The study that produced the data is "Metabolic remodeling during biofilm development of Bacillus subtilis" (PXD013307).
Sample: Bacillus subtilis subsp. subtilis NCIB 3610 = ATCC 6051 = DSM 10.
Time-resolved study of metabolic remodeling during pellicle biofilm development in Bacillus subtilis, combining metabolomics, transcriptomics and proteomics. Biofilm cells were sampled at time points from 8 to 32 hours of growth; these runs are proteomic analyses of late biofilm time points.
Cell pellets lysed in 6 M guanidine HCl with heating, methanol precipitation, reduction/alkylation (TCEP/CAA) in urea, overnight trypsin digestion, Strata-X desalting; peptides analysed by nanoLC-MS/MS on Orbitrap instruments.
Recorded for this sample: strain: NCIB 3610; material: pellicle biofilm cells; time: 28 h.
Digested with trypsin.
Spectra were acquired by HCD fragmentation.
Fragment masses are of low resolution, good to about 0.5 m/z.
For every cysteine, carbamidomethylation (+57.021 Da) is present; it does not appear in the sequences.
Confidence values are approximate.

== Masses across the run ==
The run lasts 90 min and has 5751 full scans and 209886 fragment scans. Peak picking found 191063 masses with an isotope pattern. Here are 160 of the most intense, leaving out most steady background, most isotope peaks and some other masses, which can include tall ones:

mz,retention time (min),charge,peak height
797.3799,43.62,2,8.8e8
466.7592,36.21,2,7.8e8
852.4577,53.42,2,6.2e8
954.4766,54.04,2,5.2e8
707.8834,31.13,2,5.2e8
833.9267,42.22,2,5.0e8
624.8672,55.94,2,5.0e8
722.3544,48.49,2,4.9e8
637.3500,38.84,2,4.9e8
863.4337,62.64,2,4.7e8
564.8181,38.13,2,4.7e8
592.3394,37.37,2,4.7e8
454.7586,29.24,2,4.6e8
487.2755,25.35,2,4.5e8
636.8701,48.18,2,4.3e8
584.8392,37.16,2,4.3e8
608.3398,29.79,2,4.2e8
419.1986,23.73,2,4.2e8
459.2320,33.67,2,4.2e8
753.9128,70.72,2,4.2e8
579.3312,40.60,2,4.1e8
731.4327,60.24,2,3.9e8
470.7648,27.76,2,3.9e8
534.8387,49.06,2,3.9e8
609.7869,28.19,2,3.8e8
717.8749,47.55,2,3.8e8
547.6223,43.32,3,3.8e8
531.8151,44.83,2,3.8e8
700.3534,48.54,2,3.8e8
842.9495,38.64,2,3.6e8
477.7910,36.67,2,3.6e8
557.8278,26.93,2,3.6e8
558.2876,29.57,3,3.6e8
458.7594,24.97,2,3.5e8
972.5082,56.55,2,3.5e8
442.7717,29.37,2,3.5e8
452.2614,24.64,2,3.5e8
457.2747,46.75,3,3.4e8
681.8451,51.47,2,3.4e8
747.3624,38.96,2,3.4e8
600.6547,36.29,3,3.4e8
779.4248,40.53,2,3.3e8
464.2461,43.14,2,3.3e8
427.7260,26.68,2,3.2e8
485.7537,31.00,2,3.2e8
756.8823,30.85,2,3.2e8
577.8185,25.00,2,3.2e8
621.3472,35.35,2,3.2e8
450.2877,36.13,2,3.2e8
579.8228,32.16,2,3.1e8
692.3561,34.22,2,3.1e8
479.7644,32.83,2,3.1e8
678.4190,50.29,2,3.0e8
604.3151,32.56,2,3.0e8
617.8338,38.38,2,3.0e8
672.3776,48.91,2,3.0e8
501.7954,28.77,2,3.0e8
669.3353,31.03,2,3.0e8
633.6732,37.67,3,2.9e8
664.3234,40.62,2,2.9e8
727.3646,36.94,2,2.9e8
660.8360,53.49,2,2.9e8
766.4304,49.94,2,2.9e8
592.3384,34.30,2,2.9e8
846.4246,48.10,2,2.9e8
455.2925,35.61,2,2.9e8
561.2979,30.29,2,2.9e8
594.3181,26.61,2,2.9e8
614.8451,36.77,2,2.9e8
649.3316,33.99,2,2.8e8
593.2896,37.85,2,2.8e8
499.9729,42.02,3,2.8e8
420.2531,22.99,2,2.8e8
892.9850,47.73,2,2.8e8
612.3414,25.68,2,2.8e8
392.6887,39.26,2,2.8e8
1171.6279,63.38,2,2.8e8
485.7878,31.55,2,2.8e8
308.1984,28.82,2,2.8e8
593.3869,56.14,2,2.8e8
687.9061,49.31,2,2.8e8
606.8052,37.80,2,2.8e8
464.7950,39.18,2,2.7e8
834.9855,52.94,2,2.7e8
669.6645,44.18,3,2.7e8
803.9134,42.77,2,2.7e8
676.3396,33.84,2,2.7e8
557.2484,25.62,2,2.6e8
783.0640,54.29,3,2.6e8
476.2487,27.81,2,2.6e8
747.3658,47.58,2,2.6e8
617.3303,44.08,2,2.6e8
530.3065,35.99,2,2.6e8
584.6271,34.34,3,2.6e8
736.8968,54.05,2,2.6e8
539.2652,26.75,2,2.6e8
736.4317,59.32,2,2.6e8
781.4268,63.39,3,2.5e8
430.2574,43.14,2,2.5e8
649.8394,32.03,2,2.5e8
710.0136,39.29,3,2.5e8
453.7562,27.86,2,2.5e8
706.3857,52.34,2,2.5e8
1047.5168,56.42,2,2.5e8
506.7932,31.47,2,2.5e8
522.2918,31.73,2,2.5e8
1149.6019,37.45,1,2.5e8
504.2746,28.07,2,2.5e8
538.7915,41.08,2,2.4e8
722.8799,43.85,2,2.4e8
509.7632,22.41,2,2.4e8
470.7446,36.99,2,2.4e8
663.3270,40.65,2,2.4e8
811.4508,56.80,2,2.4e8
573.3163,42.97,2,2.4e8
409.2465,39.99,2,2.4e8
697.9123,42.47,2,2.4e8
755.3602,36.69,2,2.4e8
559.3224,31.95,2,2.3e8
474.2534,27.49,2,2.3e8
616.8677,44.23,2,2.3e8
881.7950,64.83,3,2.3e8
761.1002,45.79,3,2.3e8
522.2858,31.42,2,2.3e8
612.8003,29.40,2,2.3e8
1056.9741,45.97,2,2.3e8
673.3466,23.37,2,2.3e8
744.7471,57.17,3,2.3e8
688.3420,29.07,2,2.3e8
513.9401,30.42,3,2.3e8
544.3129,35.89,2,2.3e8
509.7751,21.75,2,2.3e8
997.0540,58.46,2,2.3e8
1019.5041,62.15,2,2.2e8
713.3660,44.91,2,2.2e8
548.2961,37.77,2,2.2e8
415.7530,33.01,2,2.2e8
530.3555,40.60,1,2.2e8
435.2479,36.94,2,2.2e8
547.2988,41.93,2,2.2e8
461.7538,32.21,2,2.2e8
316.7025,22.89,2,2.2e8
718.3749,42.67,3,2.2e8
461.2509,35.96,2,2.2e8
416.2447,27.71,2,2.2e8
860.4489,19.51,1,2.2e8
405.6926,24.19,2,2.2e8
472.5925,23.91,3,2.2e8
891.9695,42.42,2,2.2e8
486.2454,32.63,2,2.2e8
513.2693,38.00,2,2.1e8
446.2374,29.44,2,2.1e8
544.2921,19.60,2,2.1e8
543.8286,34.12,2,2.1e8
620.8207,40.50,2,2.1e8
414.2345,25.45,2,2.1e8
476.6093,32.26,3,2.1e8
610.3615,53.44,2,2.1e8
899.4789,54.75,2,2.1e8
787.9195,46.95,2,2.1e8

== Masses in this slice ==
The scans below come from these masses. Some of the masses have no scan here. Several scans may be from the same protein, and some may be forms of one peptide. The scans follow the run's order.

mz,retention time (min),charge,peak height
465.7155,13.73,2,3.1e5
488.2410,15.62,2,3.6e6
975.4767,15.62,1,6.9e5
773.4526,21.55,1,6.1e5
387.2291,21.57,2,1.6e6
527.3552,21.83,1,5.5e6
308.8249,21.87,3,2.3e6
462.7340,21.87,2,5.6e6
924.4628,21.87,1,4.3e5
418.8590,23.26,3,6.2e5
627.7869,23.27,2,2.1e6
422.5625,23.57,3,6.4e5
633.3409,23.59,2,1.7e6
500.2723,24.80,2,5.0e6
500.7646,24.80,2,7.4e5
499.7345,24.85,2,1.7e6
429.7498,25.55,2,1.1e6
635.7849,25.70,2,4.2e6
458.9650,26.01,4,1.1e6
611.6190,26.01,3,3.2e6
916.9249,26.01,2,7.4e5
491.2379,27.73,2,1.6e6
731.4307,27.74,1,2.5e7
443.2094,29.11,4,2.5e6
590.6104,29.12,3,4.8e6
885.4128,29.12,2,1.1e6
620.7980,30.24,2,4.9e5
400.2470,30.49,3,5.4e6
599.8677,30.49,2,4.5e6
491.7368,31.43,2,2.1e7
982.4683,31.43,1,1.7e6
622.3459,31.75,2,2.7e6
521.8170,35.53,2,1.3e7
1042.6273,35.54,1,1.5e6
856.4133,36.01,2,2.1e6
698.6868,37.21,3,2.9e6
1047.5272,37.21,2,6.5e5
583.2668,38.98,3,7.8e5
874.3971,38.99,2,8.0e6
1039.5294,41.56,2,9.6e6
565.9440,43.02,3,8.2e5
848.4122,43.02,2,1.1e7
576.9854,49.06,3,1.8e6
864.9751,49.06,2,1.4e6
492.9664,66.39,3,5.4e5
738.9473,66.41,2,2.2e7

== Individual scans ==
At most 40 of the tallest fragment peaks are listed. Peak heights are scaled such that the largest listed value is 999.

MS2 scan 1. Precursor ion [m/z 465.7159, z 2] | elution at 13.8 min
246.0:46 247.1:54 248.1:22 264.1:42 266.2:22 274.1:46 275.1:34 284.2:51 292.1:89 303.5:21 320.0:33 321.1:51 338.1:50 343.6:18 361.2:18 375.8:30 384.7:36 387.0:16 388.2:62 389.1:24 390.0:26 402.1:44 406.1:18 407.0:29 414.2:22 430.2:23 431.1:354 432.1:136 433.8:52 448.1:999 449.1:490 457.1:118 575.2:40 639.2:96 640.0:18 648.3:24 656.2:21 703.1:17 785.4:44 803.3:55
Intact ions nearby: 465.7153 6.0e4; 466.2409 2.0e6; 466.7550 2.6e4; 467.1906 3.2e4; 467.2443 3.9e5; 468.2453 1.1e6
Fragment matches: 639.2 (y5), 292.1 (b2), 407.0 (b3), 274.1 (b2-H2O), 390.0 (b3-NH3), 264.1 (a2), 640.0 (y5 iso1)
Hits:
* YKDEM[Oxidation]TK (90%)
Protein: Uncharacterized protein YceH (yceH, O34833)

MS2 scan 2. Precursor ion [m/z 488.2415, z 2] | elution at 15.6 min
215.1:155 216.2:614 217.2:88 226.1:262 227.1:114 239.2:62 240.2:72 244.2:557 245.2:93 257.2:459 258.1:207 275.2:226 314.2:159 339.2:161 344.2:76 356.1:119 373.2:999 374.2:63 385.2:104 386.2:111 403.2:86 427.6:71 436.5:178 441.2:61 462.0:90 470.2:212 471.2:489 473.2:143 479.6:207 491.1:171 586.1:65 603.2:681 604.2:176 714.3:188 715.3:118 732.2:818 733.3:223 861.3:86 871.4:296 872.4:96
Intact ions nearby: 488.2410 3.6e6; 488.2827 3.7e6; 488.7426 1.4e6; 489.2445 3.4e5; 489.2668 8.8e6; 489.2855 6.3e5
Fragment matches: 275.2 (y2), 403.2 (y3), 603.2 (y5), 732.2 (y6), 861.3 (y7), 244.2 (b2), 373.2 (b3), 257.2 (y2-H2O), 385.2 (y3-H2O), 386.2 (y3-NH3), 473.2 (y4-NH3), 586.1 (y5-NH3), 714.3 (y6-H2O), 226.1 (b2-H2O), 356.1 (b3-NH3), 216.2 (a2), 479.6 (precursor-H2O 2+), 374.2 (b3 iso1), 604.2 (y5 iso1), 733.3 (y6 iso1)
Hits:
* NEEISQQK (99%)
Protein: Uncharacterized protein YceH (yceH, O34833)

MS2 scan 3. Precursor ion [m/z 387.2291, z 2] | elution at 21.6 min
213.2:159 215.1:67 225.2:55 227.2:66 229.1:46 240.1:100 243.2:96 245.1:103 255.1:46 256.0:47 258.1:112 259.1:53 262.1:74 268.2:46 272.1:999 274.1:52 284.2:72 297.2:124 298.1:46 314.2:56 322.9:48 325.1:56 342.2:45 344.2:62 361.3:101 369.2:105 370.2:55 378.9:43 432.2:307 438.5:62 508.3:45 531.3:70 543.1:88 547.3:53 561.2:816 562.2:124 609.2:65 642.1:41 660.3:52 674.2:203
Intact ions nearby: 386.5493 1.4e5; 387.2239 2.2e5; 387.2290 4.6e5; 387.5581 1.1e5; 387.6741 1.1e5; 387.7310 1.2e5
Fragment matches: 262.1 (y2), 361.3 (y3), 432.2 (y4), 561.2 (y5), 674.2 (y6), 213.2 (b2), 342.2 (b3), 245.1 (y2-NH3), 344.2 (y3-NH3), 272.1 (y5-H2O 2+), 314.2 (a3), 562.2 (y5 iso1)
Hits:
* VLEAVSR (98%)
Protein: Protein CcdB (ccdB, P45709)

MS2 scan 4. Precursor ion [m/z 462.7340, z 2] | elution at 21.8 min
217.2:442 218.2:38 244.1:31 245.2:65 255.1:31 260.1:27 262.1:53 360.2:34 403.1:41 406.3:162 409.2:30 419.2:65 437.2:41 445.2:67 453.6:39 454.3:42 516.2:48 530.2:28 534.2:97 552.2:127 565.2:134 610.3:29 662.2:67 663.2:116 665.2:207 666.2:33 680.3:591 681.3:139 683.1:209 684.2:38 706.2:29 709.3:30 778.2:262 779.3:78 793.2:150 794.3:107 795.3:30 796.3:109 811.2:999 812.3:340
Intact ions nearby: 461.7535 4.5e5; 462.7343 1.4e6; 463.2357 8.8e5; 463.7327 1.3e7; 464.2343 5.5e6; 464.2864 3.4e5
Fragment matches: 262.1 (y2), 409.2 (y3), 565.2 (y4), 680.3 (y5), 811.2 (y6), 406.3 (y6 2+), 360.2 (b3), 516.2 (b4), 663.2 (b5), 778.2 (b6), 244.1 (y2-H2O), 662.2 (y5-H2O), 793.2 (y6-H2O), 217.2 (a2), 681.3 (y5 iso1), 779.3 (b6 iso1), 812.3 (y6 iso1)
Hits:
* IMDRFDK (99%)
Protein: Uncharacterized protein YceH (yceH, O34833)

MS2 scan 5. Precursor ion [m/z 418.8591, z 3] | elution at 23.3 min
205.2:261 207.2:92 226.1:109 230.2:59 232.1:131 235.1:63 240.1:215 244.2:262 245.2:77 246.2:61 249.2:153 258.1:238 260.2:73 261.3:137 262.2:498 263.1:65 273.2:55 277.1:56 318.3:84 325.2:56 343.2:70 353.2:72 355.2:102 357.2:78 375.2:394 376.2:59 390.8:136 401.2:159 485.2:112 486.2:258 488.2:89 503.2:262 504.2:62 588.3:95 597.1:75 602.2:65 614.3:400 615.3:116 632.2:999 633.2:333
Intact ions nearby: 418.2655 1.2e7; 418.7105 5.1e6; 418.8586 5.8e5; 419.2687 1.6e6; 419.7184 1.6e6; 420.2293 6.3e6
Fragment matches: 244.2 (y2), 488.2 (y4), 318.3 (y5 2+), 226.1 (y2-H2O), 355.2 (y3-H2O), 602.2 (b5-H2O), 235.1 (a2), 375.2 (b6-H2O 2+ or y6 2+)
Hits:
* FDKNDFDEPK (99%)
Protein: Uncharacterized protein YceH (yceH, O34833)

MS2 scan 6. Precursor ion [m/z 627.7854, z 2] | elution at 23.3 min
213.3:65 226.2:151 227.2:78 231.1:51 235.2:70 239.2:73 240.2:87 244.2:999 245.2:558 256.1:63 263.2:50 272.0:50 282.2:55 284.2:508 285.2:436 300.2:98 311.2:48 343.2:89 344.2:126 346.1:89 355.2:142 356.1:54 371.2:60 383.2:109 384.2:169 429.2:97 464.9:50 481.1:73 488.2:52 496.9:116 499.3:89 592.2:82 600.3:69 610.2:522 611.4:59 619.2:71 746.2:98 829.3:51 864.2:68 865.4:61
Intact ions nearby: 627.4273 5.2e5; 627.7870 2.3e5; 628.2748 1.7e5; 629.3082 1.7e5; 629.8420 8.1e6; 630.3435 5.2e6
Fragment matches: 244.2 (y2), 496.9 (y8 2+), 263.2 (b2), 384.2 (b6 2+), 226.2 (y2-H2O), 355.2 (y3-H2O), 235.2 (a2), 592.2 (a5)
Hits:
* FDKNDFDEPK (90%)
Protein: Uncharacterized protein YceH (yceH, O34833)

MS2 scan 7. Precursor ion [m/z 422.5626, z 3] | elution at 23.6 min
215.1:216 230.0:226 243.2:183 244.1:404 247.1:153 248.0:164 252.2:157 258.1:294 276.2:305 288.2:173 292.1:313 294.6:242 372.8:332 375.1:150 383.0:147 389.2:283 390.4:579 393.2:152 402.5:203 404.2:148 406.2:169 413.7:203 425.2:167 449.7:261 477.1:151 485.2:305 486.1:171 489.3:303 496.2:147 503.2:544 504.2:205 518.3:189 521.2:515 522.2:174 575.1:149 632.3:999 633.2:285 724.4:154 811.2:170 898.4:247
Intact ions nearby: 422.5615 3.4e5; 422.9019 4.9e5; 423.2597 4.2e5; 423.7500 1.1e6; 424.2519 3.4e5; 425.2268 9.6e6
Fragment matches: 276.2 (y2), 389.2 (y3), 518.3 (y4), 575.1 (y5), 288.2 (y5 2+), 632.3 (y6), 292.1 (b2), 521.2 (b4), 375.1 (b7 2+), 496.2 (b9 2+), 258.1 (y2-H2O), 503.2 (b4-H2O), 522.2 (b4 iso1), 633.2 (y6 iso1)
Hits:
* KYQTLGGEIEK (99%)
Protein: Uncharacterized protein YceH (yceH, O34833)

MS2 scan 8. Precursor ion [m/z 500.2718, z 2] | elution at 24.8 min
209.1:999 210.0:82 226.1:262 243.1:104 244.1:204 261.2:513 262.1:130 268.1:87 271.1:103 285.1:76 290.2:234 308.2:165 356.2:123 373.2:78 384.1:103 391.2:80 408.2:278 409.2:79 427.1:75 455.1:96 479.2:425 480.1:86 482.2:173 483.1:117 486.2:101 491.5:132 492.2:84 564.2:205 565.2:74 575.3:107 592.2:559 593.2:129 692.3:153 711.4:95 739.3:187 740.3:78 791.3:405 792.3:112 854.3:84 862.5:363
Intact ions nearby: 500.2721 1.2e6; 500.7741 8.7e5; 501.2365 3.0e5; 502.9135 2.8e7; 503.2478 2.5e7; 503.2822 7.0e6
Fragment matches: 261.2 (y2), 408.2 (y3), 692.3 (y6), 791.3 (y7), 862.5 (y8), 209.1 (b2), 308.2 (b3), 479.2 (b5), 592.2 (b6), 739.3 (b7), 427.1 (b8 2+), 243.1 (y2-H2O), 244.1 (y2-NH3), 391.2 (y3-NH3), 290.2 (b3-H2O), 575.3 (b6-NH3), 491.5 (precursor-H2O 2+), 409.2 (y3 iso1), 480.1 (b5 iso1), 593.2 (b6 iso1), 740.3 (b7 iso1), 792.3 (y7 iso1)
Hits:
* HAVGNIFNK (99%)
Protein: General stress protein 17M (yflT, P80241)

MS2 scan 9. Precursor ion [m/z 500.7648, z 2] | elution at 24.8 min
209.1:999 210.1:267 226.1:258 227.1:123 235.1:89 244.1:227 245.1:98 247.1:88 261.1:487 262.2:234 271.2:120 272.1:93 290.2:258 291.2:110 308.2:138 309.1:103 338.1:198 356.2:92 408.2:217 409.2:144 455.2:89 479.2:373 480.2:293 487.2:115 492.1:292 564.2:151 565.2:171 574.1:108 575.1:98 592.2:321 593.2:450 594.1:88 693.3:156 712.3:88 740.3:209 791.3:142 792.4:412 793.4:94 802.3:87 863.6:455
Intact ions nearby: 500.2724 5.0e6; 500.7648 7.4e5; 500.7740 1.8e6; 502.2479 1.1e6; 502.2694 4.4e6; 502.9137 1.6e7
Relative to scan 8, the neutral mass is about 0.99 Da heavier. Recurring here: scan 8's b2, b3, y2 and y3.
Fragment matches: 261.1 (y2), 408.2 (y3), 693.3 (y6), 792.4 (y7), 863.6 (y8), 209.1 (b2), 308.2 (b3), 593.2 (b6), 740.3 (b7), 244.1 (y2-NH3), 290.2 (b3-H2O), 594.1 (b6 iso1), 793.4 (y7 iso1)
Hits:
* HAVGN[Deamidated]IFNK (75%)
* HAVGNIFN[Deamidated]K (20%)
Protein: General stress protein 17M (yflT, P80241)

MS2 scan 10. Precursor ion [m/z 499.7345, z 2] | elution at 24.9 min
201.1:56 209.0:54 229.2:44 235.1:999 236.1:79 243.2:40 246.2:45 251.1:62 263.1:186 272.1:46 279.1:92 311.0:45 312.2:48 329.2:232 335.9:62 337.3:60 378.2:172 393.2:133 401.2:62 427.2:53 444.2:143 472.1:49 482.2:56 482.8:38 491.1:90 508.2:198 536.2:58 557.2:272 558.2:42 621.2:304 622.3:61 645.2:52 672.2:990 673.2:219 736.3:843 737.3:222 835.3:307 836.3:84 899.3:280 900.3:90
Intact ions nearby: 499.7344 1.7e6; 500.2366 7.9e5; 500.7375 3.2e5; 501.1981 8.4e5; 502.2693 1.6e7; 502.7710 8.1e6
Fragment matches: 246.2 (y2), 393.2 (y3), 508.2 (y4), 621.2 (y5), 736.3 (y6), 899.3 (y7), 263.1 (b2), 378.2 (b3), 235.1 (a2), 622.3 (y5 iso1), 737.3 (y6 iso1), 900.3 (y7 iso1)
Hits:
* VYDLDM[Oxidation]AR (99%)
Protein: Uncharacterized protein YceH (yceH, O34833)

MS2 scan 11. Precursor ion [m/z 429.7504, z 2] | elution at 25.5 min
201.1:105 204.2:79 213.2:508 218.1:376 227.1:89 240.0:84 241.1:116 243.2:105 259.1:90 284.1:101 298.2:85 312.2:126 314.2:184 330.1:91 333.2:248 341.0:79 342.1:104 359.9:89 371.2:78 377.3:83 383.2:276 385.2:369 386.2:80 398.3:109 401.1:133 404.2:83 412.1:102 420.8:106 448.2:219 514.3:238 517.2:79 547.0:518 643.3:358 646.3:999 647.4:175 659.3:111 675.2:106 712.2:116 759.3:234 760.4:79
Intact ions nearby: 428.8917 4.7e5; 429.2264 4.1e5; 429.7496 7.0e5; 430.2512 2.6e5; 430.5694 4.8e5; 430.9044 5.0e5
Fragment matches: 218.1 (y2), 333.2 (y3), 448.2 (y4), 646.3 (y6), 759.3 (y7), 213.2 (b2), 312.2 (b3), 712.2 (b7), 201.1 (y2-NH3), 371.2 (y7-H2O 2+), 284.1 (a3), 420.8 (precursor-H2O 2+), 647.4 (y6 iso1), 760.4 (y7 iso1)
Hits:
* VLVVDDAK (99%)
Protein: Protein CcdB (ccdB, P45709)

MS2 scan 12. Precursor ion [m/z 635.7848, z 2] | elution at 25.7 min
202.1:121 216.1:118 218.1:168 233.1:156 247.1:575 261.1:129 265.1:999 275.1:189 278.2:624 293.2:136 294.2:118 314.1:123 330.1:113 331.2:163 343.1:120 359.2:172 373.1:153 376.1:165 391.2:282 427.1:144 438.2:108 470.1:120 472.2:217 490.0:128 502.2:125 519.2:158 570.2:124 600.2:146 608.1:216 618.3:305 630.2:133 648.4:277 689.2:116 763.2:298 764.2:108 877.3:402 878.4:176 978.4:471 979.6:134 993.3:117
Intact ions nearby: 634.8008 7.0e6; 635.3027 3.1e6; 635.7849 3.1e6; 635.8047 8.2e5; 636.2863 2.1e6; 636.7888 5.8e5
Fragment matches: 278.2 (y2), 391.2 (y3), 519.2 (y4), 648.4 (y5), 763.2 (y6), 877.3 (y7), 978.4 (y8), 293.2 (b2), 993.3 (b8), 261.1 (y2-NH3), 502.2 (y4-NH3), 275.1 (b2-H2O), 376.1 (b3-H2O), 265.1 (a2), 490.0 (y8 2+ or b4-H2O), 764.2 (y6 iso1), 878.4 (y7 iso1), 979.6 (y8 iso1)
Hits:
* EYTNDEQLMK (99%)
Protein: General stress protein 17M (yflT, P80241)

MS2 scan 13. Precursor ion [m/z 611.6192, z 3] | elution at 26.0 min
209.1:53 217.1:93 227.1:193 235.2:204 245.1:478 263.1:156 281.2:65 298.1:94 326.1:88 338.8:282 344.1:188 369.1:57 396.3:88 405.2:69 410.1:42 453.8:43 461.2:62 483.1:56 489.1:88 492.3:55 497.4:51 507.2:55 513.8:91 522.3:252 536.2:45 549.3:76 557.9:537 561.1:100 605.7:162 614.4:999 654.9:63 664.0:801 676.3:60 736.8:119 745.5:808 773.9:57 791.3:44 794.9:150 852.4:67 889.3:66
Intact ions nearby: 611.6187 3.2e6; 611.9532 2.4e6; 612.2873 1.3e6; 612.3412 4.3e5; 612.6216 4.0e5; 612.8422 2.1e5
Fragment matches: 405.2 (y3), 561.1 (y4), 281.2 (y4 2+), 676.3 (y5), 338.8 (y5 2+), 791.3 (y6), 453.8 (y7 2+), 557.9 (y9 2+), 614.4 (y10 2+), 410.1 (y10 3+), 664.0 (y11 2+), 745.5 (y12 2+), 497.4 (y12 3+), 794.9 (y13 2+), 852.4 (y14 2+), 245.1 (b2), 344.1 (b3), 507.2 (b4), 889.3 (y7-NH3), 654.9 (y11-H2O 2+), 227.1 (b2-H2O), 326.1 (b3-H2O), 489.1 (b4-H2O), 217.1 (a2), 736.8 (y12-NH3 2+ or y12-H2O 2+)
Hits:
* EDVYVLAHDDDRTER (99%)
Protein: General stress protein 17M (yflT, P80241)

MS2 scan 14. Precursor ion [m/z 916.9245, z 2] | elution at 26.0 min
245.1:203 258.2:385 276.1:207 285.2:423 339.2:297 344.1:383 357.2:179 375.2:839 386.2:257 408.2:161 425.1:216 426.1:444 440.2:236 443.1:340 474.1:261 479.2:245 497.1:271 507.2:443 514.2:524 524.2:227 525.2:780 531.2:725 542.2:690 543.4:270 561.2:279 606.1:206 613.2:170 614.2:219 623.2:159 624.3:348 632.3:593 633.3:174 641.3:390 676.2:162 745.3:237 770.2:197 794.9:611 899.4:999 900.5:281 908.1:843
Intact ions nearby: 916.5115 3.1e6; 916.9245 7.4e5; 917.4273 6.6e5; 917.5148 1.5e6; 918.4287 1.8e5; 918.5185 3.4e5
The same neutral mass as scan 13, in a different charge state and at about the same time. The peaks in common include that scan's b2, b3, b4, y4, y5, y10 2+, y12 2+ and y13 2+.
Fragment matches: 561.2 (y4), 676.2 (y5), 614.2 (y10 2+), 745.3 (y12 2+), 794.9 (y13 2+), 245.1 (b2), 344.1 (b3), 507.2 (b4), 606.1 (b5), 479.2 (a4), 908.1 (precursor-H2O 2+)
Hits:
* EDVYVLAHDDDRTER (90%)
Protein: General stress protein 17M (yflT, P80241)

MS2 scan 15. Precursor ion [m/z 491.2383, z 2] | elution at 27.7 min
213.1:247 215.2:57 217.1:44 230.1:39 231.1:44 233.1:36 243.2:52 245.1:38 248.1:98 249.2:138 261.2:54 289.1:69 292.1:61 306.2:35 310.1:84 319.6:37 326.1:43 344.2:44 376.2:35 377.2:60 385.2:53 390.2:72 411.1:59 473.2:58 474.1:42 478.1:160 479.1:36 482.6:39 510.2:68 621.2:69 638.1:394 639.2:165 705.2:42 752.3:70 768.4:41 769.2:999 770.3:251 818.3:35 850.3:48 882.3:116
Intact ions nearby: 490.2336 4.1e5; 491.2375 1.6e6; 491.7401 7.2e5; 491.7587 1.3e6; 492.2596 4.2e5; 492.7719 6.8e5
Fragment matches: 306.2 (y2), 377.2 (y3), 478.1 (y4), 638.1 (y5), 319.6 (y5 2+), 769.2 (y6), 385.2 (y6 2+), 882.3 (y7), 213.1 (b2), 344.2 (b3), 289.1 (y2-NH3), 621.2 (y5-NH3), 752.3 (y6-NH3), 326.1 (b3-H2O), 479.1 (y4 iso1), 639.2 (y5 iso1), 770.3 (y6 iso1)
Hits:
* VIMCTAMR (99%)
Protein: Protein CcdB (ccdB, P45709)

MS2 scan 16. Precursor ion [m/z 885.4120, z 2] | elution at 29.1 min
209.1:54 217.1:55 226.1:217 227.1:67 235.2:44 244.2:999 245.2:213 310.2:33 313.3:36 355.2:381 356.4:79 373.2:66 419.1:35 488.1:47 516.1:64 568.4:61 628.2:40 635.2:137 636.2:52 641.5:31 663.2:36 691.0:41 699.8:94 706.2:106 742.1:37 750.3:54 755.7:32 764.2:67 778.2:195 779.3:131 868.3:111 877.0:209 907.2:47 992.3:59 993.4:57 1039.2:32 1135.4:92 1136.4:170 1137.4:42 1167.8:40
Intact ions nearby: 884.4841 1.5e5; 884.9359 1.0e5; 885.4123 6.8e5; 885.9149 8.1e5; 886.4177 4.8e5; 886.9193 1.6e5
Against scan 4, the neutral mass is about 845.36 Da heavier. Recurring here: that scan's b4, b5 and b6.
Fragment matches: 244.2 (y2), 373.2 (y3), 635.2 (y5), 992.3 (y8), 706.2 (y11 2+), 516.1 (b4), 663.2 (b5), 778.2 (b6), 1135.4 (b9), 699.8 (b11 2+), 226.1 (y2-H2O), 355.2 (y3-H2O), 217.1 (a2), 356.4 (y3-H2O iso1), 636.2 (y5 iso1)
Hits:
* IMDRFDKNDFDEPK (99%)
Protein: Uncharacterized protein YceH (yceH, O34833)

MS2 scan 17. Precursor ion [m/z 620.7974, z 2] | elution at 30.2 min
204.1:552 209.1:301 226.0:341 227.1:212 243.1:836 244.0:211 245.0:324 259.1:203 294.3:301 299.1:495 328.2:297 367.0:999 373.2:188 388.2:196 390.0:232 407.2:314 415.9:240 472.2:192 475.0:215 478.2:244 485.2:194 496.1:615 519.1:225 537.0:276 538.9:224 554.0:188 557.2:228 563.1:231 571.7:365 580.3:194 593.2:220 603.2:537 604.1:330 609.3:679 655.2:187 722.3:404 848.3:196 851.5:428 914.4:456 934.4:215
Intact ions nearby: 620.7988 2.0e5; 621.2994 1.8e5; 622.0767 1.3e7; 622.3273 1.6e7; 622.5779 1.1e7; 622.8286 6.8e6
Fragment matches: 204.1 (y2), 367.0 (y3), 496.1 (y4), 609.3 (y5), 722.3 (y6), 851.5 (y7), 243.1 (b2), 390.0 (b3), 519.1 (b4), 478.2 (y4-H2O), 226.0 (b2-NH3)
Hits:
* NQM[Oxidation]ELLEYGK (99%)
Protein: Uncharacterized protein YceH (yceH, O34833)

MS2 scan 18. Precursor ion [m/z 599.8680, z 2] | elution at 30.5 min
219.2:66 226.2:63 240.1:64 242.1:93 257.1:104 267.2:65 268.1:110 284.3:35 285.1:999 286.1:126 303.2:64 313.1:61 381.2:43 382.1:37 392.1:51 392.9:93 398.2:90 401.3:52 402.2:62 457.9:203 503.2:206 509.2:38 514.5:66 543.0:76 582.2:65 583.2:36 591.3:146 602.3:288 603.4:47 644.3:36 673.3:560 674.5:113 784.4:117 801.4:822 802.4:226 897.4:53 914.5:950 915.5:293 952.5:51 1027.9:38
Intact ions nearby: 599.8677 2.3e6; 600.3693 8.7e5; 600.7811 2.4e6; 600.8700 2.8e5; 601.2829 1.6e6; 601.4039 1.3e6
Fragment matches: 303.2 (y2), 402.2 (y3), 503.2 (y4), 602.3 (y5), 673.3 (y6), 801.4 (y7), 401.3 (y7 2+), 914.5 (y8), 457.9 (y8 2+), 514.5 (y9 2+), 543.0 (y10 2+), 285.1 (b3), 398.2 (b4), 784.4 (y7-NH3), 267.2 (b3-H2O), 268.1 (b3-NH3), 381.2 (b4-NH3), 509.2 (b5-NH3), 257.1 (a3), 603.4 (y5 iso1), 674.5 (y6 iso1), 802.4 (y7 iso1), 915.5 (y8 iso1)
Hits:
* NGIIQAVTVKR (99%)
Protein: Uncharacterized protein YceH (yceH, O34833)

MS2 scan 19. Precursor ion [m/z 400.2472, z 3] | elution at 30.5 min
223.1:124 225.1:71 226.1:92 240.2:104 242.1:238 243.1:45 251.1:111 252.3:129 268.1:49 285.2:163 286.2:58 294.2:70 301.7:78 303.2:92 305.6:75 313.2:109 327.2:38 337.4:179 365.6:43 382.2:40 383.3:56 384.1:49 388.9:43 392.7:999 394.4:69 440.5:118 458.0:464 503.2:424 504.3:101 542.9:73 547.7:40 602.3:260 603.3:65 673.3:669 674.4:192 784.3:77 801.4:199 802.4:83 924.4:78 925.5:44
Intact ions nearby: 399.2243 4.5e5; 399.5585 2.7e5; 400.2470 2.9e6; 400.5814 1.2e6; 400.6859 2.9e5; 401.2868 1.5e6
Same neutral mass as scan 18, at another charge and at about the same time. Shared peaks include scan 18's y2, y4, y5, y6, y7, y8 2+ and y10 2+.
Fragment matches: 303.2 (y2), 503.2 (y4), 252.3 (y4 2+), 602.3 (y5), 301.7 (y5 2+), 673.3 (y6), 801.4 (y7), 458.0 (y8 2+), 542.9 (y10 2+), 285.2 (b3 or y2-H2O), 392.7 (y7-H2O 2+ or y7-NH3 2+), 504.3 (y4 iso1), 603.3 (y5 iso1), 674.4 (y6 iso1), 802.4 (y7 iso1)
Hits:
* NGIIQAVTVKR (99%)
Protein: Uncharacterized protein YceH (yceH, O34833)

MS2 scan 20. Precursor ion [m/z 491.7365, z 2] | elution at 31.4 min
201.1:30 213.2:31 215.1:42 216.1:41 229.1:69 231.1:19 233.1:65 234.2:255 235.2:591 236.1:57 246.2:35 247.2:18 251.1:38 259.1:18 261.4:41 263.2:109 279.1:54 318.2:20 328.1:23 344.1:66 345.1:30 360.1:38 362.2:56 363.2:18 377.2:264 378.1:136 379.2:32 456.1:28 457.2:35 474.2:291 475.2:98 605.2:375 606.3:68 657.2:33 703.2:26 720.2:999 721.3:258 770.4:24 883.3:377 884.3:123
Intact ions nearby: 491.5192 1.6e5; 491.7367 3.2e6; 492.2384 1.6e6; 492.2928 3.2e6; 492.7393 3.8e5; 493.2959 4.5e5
Relative to scan 10, this peptide measures about 16.00 Da lighter. The peaks in common include scan 10's b2 and y2. Shifted by that mass: that scan's y3 to 377.2, y5 to 605.2, y6 to 720.2, y7 to 883.3.
Fragment matches: 246.2 (y2), 377.2 (y3), 605.2 (y5), 720.2 (y6), 883.3 (y7), 263.2 (b2), 229.1 (y2-NH3), 474.2 (y4-H2O), 235.2 (a2), 475.2 (y4-H2O iso1), 721.3 (y6 iso1), 884.3 (y7 iso1)
Hits:
* VYDLDMAR (99%)
Protein: Uncharacterized protein YceH (yceH, O34833)

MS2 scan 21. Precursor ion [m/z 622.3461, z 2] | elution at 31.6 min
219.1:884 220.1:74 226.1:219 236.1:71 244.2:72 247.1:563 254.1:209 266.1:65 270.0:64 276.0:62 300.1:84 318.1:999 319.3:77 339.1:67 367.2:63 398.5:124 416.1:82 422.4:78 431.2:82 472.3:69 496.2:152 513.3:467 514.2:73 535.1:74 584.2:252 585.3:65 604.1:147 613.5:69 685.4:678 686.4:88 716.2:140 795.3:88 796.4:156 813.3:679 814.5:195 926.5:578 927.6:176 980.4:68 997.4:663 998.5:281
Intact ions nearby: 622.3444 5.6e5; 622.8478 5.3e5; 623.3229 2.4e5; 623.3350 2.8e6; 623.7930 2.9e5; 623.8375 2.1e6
Fragment matches: 416.1 (y3), 513.3 (y4), 584.2 (y5), 685.4 (y6), 813.3 (y7), 926.5 (y8), 997.4 (y9), 247.1 (b2), 318.1 (b3), 431.2 (b4), 270.0 (y2-H2O), 496.2 (y4-NH3), 795.3 (y7-H2O), 796.4 (y7-NH3), 980.4 (y9-NH3), 300.1 (b3-H2O), 219.1 (a2), 613.5 (precursor-H2O 2+), 514.2 (y4 iso1), 585.3 (y5 iso1), 686.4 (y6 iso1), 814.5 (y7 iso1), 927.6 (y8 iso1), 998.5 (y9 iso1)
Hits:
* M[Oxidation]VALQTAPQIR (99%)
Protein: Uncharacterized protein YceH (yceH, O34833)

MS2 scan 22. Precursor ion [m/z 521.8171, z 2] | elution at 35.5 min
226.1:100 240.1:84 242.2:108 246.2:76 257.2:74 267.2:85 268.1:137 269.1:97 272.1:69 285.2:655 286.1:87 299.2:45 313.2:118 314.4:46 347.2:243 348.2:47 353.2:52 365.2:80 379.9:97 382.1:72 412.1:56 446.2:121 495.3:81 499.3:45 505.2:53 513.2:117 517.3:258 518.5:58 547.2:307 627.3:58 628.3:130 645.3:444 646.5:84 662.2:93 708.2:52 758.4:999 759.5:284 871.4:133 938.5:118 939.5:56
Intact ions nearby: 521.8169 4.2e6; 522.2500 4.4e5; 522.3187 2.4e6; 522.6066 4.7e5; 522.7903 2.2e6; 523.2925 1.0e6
Relative to scan 19, the neutral mass is about 156.10 Da lighter. Moved by the same mass, divided by the ion's charge: that scan's y4 to 347.2 (y3 here), y5 to 446.2 (y4 here), y6 to 517.3 (y5 here), y7 to 645.3 (y6 here), y8 2+ to 379.9 (y7 2+ here).
Fragment matches: 246.2 (y2), 347.2 (y3), 446.2 (y4), 517.3 (y5), 645.3 (y6), 758.4 (y7), 379.9 (y7 2+), 871.4 (y8), 285.2 (b3), 499.3 (y5-H2O), 627.3 (y6-H2O), 628.3 (y6-NH3), 267.2 (b3-H2O), 268.1 (b3-NH3), 257.2 (a3), 518.5 (y5 iso1), 646.5 (y6 iso1), 759.5 (y7 iso1)
Hits:
* NGIIQAVTVK (99%)
Protein: Uncharacterized protein YceH (yceH, O34833)

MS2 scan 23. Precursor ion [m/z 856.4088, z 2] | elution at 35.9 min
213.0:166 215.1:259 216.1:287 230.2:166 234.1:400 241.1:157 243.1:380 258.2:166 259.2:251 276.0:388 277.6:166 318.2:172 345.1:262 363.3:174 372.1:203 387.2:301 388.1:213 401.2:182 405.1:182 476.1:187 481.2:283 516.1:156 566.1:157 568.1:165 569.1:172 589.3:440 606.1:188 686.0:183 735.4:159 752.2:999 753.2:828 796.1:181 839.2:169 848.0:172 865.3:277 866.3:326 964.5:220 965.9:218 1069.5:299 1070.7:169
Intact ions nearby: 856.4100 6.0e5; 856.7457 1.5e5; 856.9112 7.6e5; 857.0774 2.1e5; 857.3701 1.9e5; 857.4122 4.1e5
Fragment matches: 276.0 (y2), 405.1 (y3), 568.1 (y4), 752.2 (y6), 865.3 (y7), 243.1 (b2), 372.1 (b3), 215.1 (a2)
Hits:
* LEEM[Oxidation]QSILPSYEEK (99%)
Protein: Uncharacterized protein YceH (yceH, O34833)

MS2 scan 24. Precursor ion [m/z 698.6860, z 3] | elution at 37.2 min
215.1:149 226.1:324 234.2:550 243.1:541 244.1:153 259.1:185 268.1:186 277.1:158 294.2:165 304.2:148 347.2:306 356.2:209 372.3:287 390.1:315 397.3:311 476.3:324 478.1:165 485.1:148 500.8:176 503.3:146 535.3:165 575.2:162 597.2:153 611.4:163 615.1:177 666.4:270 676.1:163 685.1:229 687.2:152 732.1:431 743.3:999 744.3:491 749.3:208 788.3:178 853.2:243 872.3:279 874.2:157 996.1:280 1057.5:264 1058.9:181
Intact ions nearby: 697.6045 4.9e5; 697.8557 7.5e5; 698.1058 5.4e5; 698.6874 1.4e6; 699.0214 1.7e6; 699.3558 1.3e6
Against scan 17, this peptide measures about 853.46 Da heavier. Recurring here: that scan's b2 and b3. Shifted by that mass: that scan's y2 to 1057.5 (y10 here).
Fragment matches: 234.2 (y2), 347.2 (y3), 476.3 (y4), 575.2 (y5), 743.3 (y7), 372.3 (y7 2+), 872.3 (y8), 500.8 (y9 2+), 1057.5 (y10), 732.1 (y13 2+), 788.3 (y14 2+), 853.2 (y15 2+), 243.1 (b2), 390.1 (b3), 666.4 (y12-H2O 2+), 226.1 (b2-NH3), 215.1 (a2), 874.2 (b7 or b15 2+), 744.3 (y7 iso1)
Hits:
* NQM[Oxidation]ELLEYGKEPAVEISK (99%)
Protein: Uncharacterized protein YceH (yceH, O34833)

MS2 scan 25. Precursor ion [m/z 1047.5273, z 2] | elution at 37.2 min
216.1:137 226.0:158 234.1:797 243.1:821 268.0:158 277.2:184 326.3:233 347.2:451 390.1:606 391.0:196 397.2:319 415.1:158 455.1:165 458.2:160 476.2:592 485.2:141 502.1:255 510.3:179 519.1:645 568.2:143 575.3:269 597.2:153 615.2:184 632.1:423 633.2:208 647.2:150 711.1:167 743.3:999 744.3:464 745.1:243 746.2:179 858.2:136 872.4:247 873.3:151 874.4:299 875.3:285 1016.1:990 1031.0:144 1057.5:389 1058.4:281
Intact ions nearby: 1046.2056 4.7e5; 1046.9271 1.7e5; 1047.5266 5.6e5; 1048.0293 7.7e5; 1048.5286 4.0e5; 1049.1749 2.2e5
Same neutral mass as scan 24, at another charge and at about the same time. Recurring here: that scan's b3, y2, y3, y4, y5, y7, y8 and y10.
Fragment matches: 234.1 (y2), 347.2 (y3), 476.2 (y4), 575.3 (y5), 743.3 (y7), 872.4 (y8), 1057.5 (y10), 243.1 (b2), 390.1 (b3), 519.1 (b4), 632.1 (b5), 874.4 (b7), 216.1 (y2-H2O), 458.2 (y4-H2O), 226.0 (b2-NH3), 502.1 (b4-NH3), 615.2 (b5-NH3), 391.0 (b3 iso1), 633.2 (b5 iso1), 744.3 (y7 iso1), 873.3 (y8 iso1), 1058.4 (y10 iso1)
Hits:
* NQM[Oxidation]ELLEYGKEPAVEISK (99%)
Protein: Uncharacterized protein YceH (yceH, O34833)

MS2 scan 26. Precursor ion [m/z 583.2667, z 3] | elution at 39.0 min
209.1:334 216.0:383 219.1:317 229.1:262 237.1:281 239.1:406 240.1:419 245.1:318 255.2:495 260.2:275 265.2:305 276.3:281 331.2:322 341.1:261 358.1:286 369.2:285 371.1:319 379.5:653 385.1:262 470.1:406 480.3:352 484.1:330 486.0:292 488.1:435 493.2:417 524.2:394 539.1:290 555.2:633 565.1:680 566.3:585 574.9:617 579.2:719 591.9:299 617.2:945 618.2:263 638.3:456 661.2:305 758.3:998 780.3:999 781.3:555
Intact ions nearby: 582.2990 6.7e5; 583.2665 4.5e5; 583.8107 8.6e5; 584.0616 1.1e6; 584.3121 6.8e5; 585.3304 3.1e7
Fragment matches: 260.2 (y2), 488.1 (y4), 617.2 (y5), 780.3 (y6), 216.0 (b2), 480.3 (b4), 618.2 (y5 iso1), 781.3 (y6 iso1)
Hits:
* TNYTLDEMYENNIK (99%)
Protein: Uncharacterized protein YceH (yceH, O34833)

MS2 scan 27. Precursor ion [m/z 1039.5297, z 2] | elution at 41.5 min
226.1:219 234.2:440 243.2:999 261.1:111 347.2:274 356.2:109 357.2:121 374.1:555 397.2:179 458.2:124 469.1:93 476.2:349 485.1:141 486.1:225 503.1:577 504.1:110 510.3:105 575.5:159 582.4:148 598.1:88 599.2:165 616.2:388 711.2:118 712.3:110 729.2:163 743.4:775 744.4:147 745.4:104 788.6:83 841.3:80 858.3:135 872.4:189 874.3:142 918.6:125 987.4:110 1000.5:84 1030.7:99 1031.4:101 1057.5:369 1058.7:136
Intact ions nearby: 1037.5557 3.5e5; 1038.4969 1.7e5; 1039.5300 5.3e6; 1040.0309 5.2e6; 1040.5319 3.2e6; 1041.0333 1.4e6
Against scan 24, this peptide measures about 15.99 Da lighter. Shared peaks include that scan's b2, y2, y3, y4, y7, y8, y10 and y14 2+. Shifted by that mass: that scan's b3 to 374.1.
Fragment matches: 234.2 (y2), 347.2 (y3), 476.2 (y4), 743.4 (y7), 872.4 (y8), 1000.5 (y9), 1057.5 (y10), 788.6 (y14 2+), 918.6 (y16 2+), 243.2 (b2), 374.1 (b3), 503.1 (b4), 616.2 (b5), 729.2 (b6), 858.3 (b7), 458.2 (y4-H2O), 226.1 (b2-NH3), 357.2 (b3-NH3), 485.1 (b4-H2O), 486.1 (b4-NH3), 598.1 (b5-H2O), 599.2 (b5-NH3), 711.2 (b6-H2O), 841.3 (b7-NH3), 1030.7 (precursor-H2O 2+), 504.1 (b4 iso1), 744.4 (y7 iso1), 1058.7 (y10 iso1)
Hits:
* NQMELLEYGKEPAVEISK (99%)
Protein: Uncharacterized protein YceH (yceH, O34833)

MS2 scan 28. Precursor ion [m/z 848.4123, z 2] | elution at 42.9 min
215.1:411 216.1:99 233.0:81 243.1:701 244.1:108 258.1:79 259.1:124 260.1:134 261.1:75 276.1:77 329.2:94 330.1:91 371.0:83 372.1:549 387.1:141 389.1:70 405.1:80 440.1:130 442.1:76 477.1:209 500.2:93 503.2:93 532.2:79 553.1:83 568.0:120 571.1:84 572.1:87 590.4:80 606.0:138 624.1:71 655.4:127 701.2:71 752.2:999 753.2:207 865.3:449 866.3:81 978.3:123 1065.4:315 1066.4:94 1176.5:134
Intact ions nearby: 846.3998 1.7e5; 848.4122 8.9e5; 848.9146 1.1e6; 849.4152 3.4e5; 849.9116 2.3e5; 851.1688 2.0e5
Relative to scan 23, the neutral mass is about 15.99 Da lighter. Shared peaks include that scan's b2, b3, y2, y3, y4, y6 and y7.
Fragment matches: 276.1 (y2), 405.1 (y3), 568.0 (y4), 655.4 (y5), 752.2 (y6), 865.3 (y7), 978.3 (y8), 1065.4 (y9), 243.1 (b2), 372.1 (b3), 503.2 (b4), 258.1 (y2-H2O), 259.1 (y2-NH3), 387.1 (y3-H2O), 1176.5 (y10-NH3), 701.2 (b6-NH3), 215.1 (a2), 753.2 (y6 iso1), 866.3 (y7 iso1), 1066.4 (y9 iso1)
Hits:
* LEEMQSILPSYEEK (99%)
Protein: Uncharacterized protein YceH (yceH, O34833)

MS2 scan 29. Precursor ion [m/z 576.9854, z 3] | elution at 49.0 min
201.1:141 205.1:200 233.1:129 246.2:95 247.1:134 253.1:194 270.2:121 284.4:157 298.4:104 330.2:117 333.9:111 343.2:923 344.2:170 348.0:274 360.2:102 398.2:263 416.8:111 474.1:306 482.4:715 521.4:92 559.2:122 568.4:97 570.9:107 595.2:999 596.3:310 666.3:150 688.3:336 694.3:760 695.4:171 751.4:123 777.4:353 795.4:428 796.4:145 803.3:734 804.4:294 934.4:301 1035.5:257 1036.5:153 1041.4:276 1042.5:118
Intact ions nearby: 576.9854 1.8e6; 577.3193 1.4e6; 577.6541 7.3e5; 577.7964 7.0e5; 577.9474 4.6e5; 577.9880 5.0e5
Fragment matches: 246.2 (y2), 343.2 (y3), 474.1 (y4), 688.3 (y6), 803.3 (y7), 934.4 (y8), 1035.5 (y9), 270.2 (b2), 595.2 (b5), 298.4 (b5 2+), 795.4 (b7), 398.2 (b7 2+), 1041.4 (b9), 521.4 (b9 2+), 253.1 (b2-NH3), 777.4 (b7-H2O), 694.3 (b6 or b12 2+), 570.9 (precursor-H2O 3+), 596.3 (b5 iso1), 796.4 (b7 iso1), 804.4 (y7 iso1), 1036.5 (y9 iso1), 1042.5 (b9 iso1)
Hits:
* LRPDLVTMDITMPVK (99%)
Protein: Protein CcdB (ccdB, P45709)

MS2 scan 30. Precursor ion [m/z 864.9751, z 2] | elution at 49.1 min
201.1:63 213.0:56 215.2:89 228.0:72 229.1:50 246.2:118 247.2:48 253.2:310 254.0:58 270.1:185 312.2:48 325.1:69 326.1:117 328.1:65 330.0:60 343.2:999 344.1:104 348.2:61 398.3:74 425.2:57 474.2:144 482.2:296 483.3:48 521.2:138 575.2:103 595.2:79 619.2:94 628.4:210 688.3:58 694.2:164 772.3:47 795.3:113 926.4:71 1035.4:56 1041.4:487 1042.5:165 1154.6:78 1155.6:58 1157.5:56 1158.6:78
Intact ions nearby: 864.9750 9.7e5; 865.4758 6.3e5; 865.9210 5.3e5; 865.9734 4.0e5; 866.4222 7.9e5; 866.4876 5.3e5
Same neutral mass as scan 29, at another charge and at about the same time. Shared peaks include scan 29's b7 2+, b9, b9 2+, y2, y3, y4, y6 and y9.
Fragment matches: 246.2 (y2), 343.2 (y3), 474.2 (y4), 575.2 (y5), 688.3 (y6), 1035.4 (y9), 270.1 (b2), 482.2 (b4), 595.2 (b5), 694.2 (b6), 795.3 (b7), 398.3 (b7 2+), 926.4 (b8), 1041.4 (b9), 521.2 (b9 2+), 1154.6 (b10), 628.4 (b11 2+), 228.0 (y2-H2O), 325.1 (y3-H2O), 326.1 (y3-NH3), 253.2 (b2-NH3), 483.3 (b4 iso1), 1042.5 (b9 iso1), 1155.6 (b10 iso1)
Hits:
* LRPDLVTMDITMPVK (99%)
Protein: Protein CcdB (ccdB, P45709)

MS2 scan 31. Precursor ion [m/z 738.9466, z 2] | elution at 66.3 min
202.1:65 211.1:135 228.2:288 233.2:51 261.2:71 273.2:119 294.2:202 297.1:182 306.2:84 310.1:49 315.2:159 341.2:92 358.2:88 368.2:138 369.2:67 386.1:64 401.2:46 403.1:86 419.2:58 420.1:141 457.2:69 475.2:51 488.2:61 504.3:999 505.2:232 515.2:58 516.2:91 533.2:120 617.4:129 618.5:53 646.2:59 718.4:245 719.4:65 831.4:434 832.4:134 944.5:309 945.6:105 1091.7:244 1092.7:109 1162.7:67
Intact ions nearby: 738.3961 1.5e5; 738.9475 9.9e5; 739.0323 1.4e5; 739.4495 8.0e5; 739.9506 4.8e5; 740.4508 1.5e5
Fragment matches: 294.2 (y2), 504.3 (y4), 617.4 (y5), 718.4 (y6), 831.4 (y7), 944.5 (y8), 1091.7 (y9), 1162.7 (y10), 228.2 (b2), 315.2 (b3), 386.1 (b4), 533.2 (b5), 646.2 (b6), 211.1 (b2-NH3), 297.1 (b3-H2O), 368.2 (b4-H2O), 515.2 (b5-H2O), 516.2 (b5-NH3), 358.2 (a4), 618.5 (y5 iso1), 719.4 (y6 iso1), 832.4 (y7 iso1), 945.6 (y8 iso1), 1092.7 (y9 iso1)
Hits:
* INSAFIITIPIFK (99%)
Protein: Uncharacterized protein YceH (yceH, O34833)

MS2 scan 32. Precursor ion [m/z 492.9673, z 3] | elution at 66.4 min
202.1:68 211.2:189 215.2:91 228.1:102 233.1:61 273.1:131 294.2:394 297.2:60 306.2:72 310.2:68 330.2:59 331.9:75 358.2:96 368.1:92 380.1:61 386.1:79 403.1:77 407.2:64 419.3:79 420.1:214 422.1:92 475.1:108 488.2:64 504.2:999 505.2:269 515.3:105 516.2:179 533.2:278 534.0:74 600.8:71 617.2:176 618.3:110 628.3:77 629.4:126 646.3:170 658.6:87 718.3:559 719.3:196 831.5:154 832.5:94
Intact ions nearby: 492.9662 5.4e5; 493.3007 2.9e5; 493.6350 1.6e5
The same neutral mass as scan 31, in a different charge state and at about the same time. Shared peaks include scan 31's b4, b5, b6, y2, y4, y5, y6 and y7.
Fragment matches: 294.2 (y2), 407.2 (y3), 504.2 (y4), 617.2 (y5), 718.3 (y6), 831.5 (y7), 228.1 (b2), 386.1 (b4), 533.2 (b5), 646.3 (b6), 380.1 (b7 2+), 297.2 (b3-H2O), 368.1 (b4-H2O), 515.3 (b5-H2O), 516.2 (b5-NH3), 628.3 (b6-H2O), 358.2 (a4), 505.2 (y4 iso1), 534.0 (b5 iso1), 719.3 (y6 iso1), 832.5 (y7 iso1)
Hits:
* INSAFIITIPIFK (99%)
Protein: Uncharacterized protein YceH (yceH, O34833)

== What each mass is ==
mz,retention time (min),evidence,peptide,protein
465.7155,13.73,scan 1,YKDEM[Oxidation]TK,yceH
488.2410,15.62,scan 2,NEEISQQK,yceH
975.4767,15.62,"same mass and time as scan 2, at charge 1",NEEISQQK,yceH
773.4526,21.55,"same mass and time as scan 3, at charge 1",VLEAVSR,ccdB
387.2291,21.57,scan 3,VLEAVSR,ccdB
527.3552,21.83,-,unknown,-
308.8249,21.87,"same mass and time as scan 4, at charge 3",IMDRFDK,yceH
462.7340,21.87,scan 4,IMDRFDK,yceH
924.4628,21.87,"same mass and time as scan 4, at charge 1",IMDRFDK,yceH
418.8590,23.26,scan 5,FDKNDFDEPK,yceH
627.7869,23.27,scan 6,FDKNDFDEPK,yceH
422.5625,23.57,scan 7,KYQTLGGEIEK,yceH
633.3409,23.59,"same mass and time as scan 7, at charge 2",KYQTLGGEIEK,yceH
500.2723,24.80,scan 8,HAVGNIFNK,yflT
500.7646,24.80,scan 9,HAVGN[Deamidated]IFNK (site uncertain),yflT
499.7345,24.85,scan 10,VYDLDM[Oxidation]AR,yceH
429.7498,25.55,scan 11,VLVVDDAK,ccdB
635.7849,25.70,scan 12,EYTNDEQLMK,yflT
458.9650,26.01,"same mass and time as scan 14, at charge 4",EDVYVLAHDDDRTER,yflT
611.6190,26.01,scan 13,EDVYVLAHDDDRTER,yflT
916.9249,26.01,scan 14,EDVYVLAHDDDRTER,yflT
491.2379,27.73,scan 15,VIMCTAMR,ccdB
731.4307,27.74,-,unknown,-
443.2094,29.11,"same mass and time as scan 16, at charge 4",IMDRFDKNDFDEPK,yceH
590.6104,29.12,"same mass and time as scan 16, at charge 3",IMDRFDKNDFDEPK,yceH
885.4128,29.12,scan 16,IMDRFDKNDFDEPK,yceH
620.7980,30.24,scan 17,NQM[Oxidation]ELLEYGK,yceH
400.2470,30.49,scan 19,NGIIQAVTVKR,yceH
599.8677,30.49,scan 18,NGIIQAVTVKR,yceH
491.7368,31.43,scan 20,VYDLDMAR,yceH
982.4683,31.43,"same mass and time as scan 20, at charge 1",VYDLDMAR,yceH
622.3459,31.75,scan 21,M[Oxidation]VALQTAPQIR,yceH
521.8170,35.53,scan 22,NGIIQAVTVK,yceH
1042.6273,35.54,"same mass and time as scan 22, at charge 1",NGIIQAVTVK,yceH
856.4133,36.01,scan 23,LEEM[Oxidation]QSILPSYEEK,yceH
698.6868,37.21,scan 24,NQM[Oxidation]ELLEYGKEPAVEISK,yceH
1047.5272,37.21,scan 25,NQM[Oxidation]ELLEYGKEPAVEISK,yceH
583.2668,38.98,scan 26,TNYTLDEMYENNIK,yceH
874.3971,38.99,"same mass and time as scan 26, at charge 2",TNYTLDEMYENNIK,yceH
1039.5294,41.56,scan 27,NQMELLEYGKEPAVEISK,yceH
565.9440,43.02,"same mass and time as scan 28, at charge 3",LEEMQSILPSYEEK,yceH
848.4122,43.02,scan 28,LEEMQSILPSYEEK,yceH
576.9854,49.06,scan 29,LRPDLVTMDITMPVK,ccdB
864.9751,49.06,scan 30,LRPDLVTMDITMPVK,ccdB
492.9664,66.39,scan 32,INSAFIITIPIFK,yceH
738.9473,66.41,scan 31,INSAFIITIPIFK,yceH

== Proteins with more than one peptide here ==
- Scans 1, 2, 4, 5, 6, 7, 10, 16, 17, 18, 19, 20, 21, 22, 23, 24, 25, 26, 27, 28, 31 and 32: 15 peptides of Uncharacterized protein YceH (yceH, O34833). These scans cover residues 14-21, 46-63, 90-103, 123-133, 141-161, 177-190, 216-234 and 247-270 of its 363 residues.
- Scans 3, 11, 15, 29 and 30: 4 peptides of Protein CcdB (ccdB, P45709). These scans cover residues 4-11, 45-59, 77-84 and 110-116 of its 120 residues.
- Scans 8, 9, 12, 13 and 14: 3 peptides of General stress protein 17M (yflT, P80241). These scans cover residues 7-16, 29-43 and 62-70 of its 115 residues.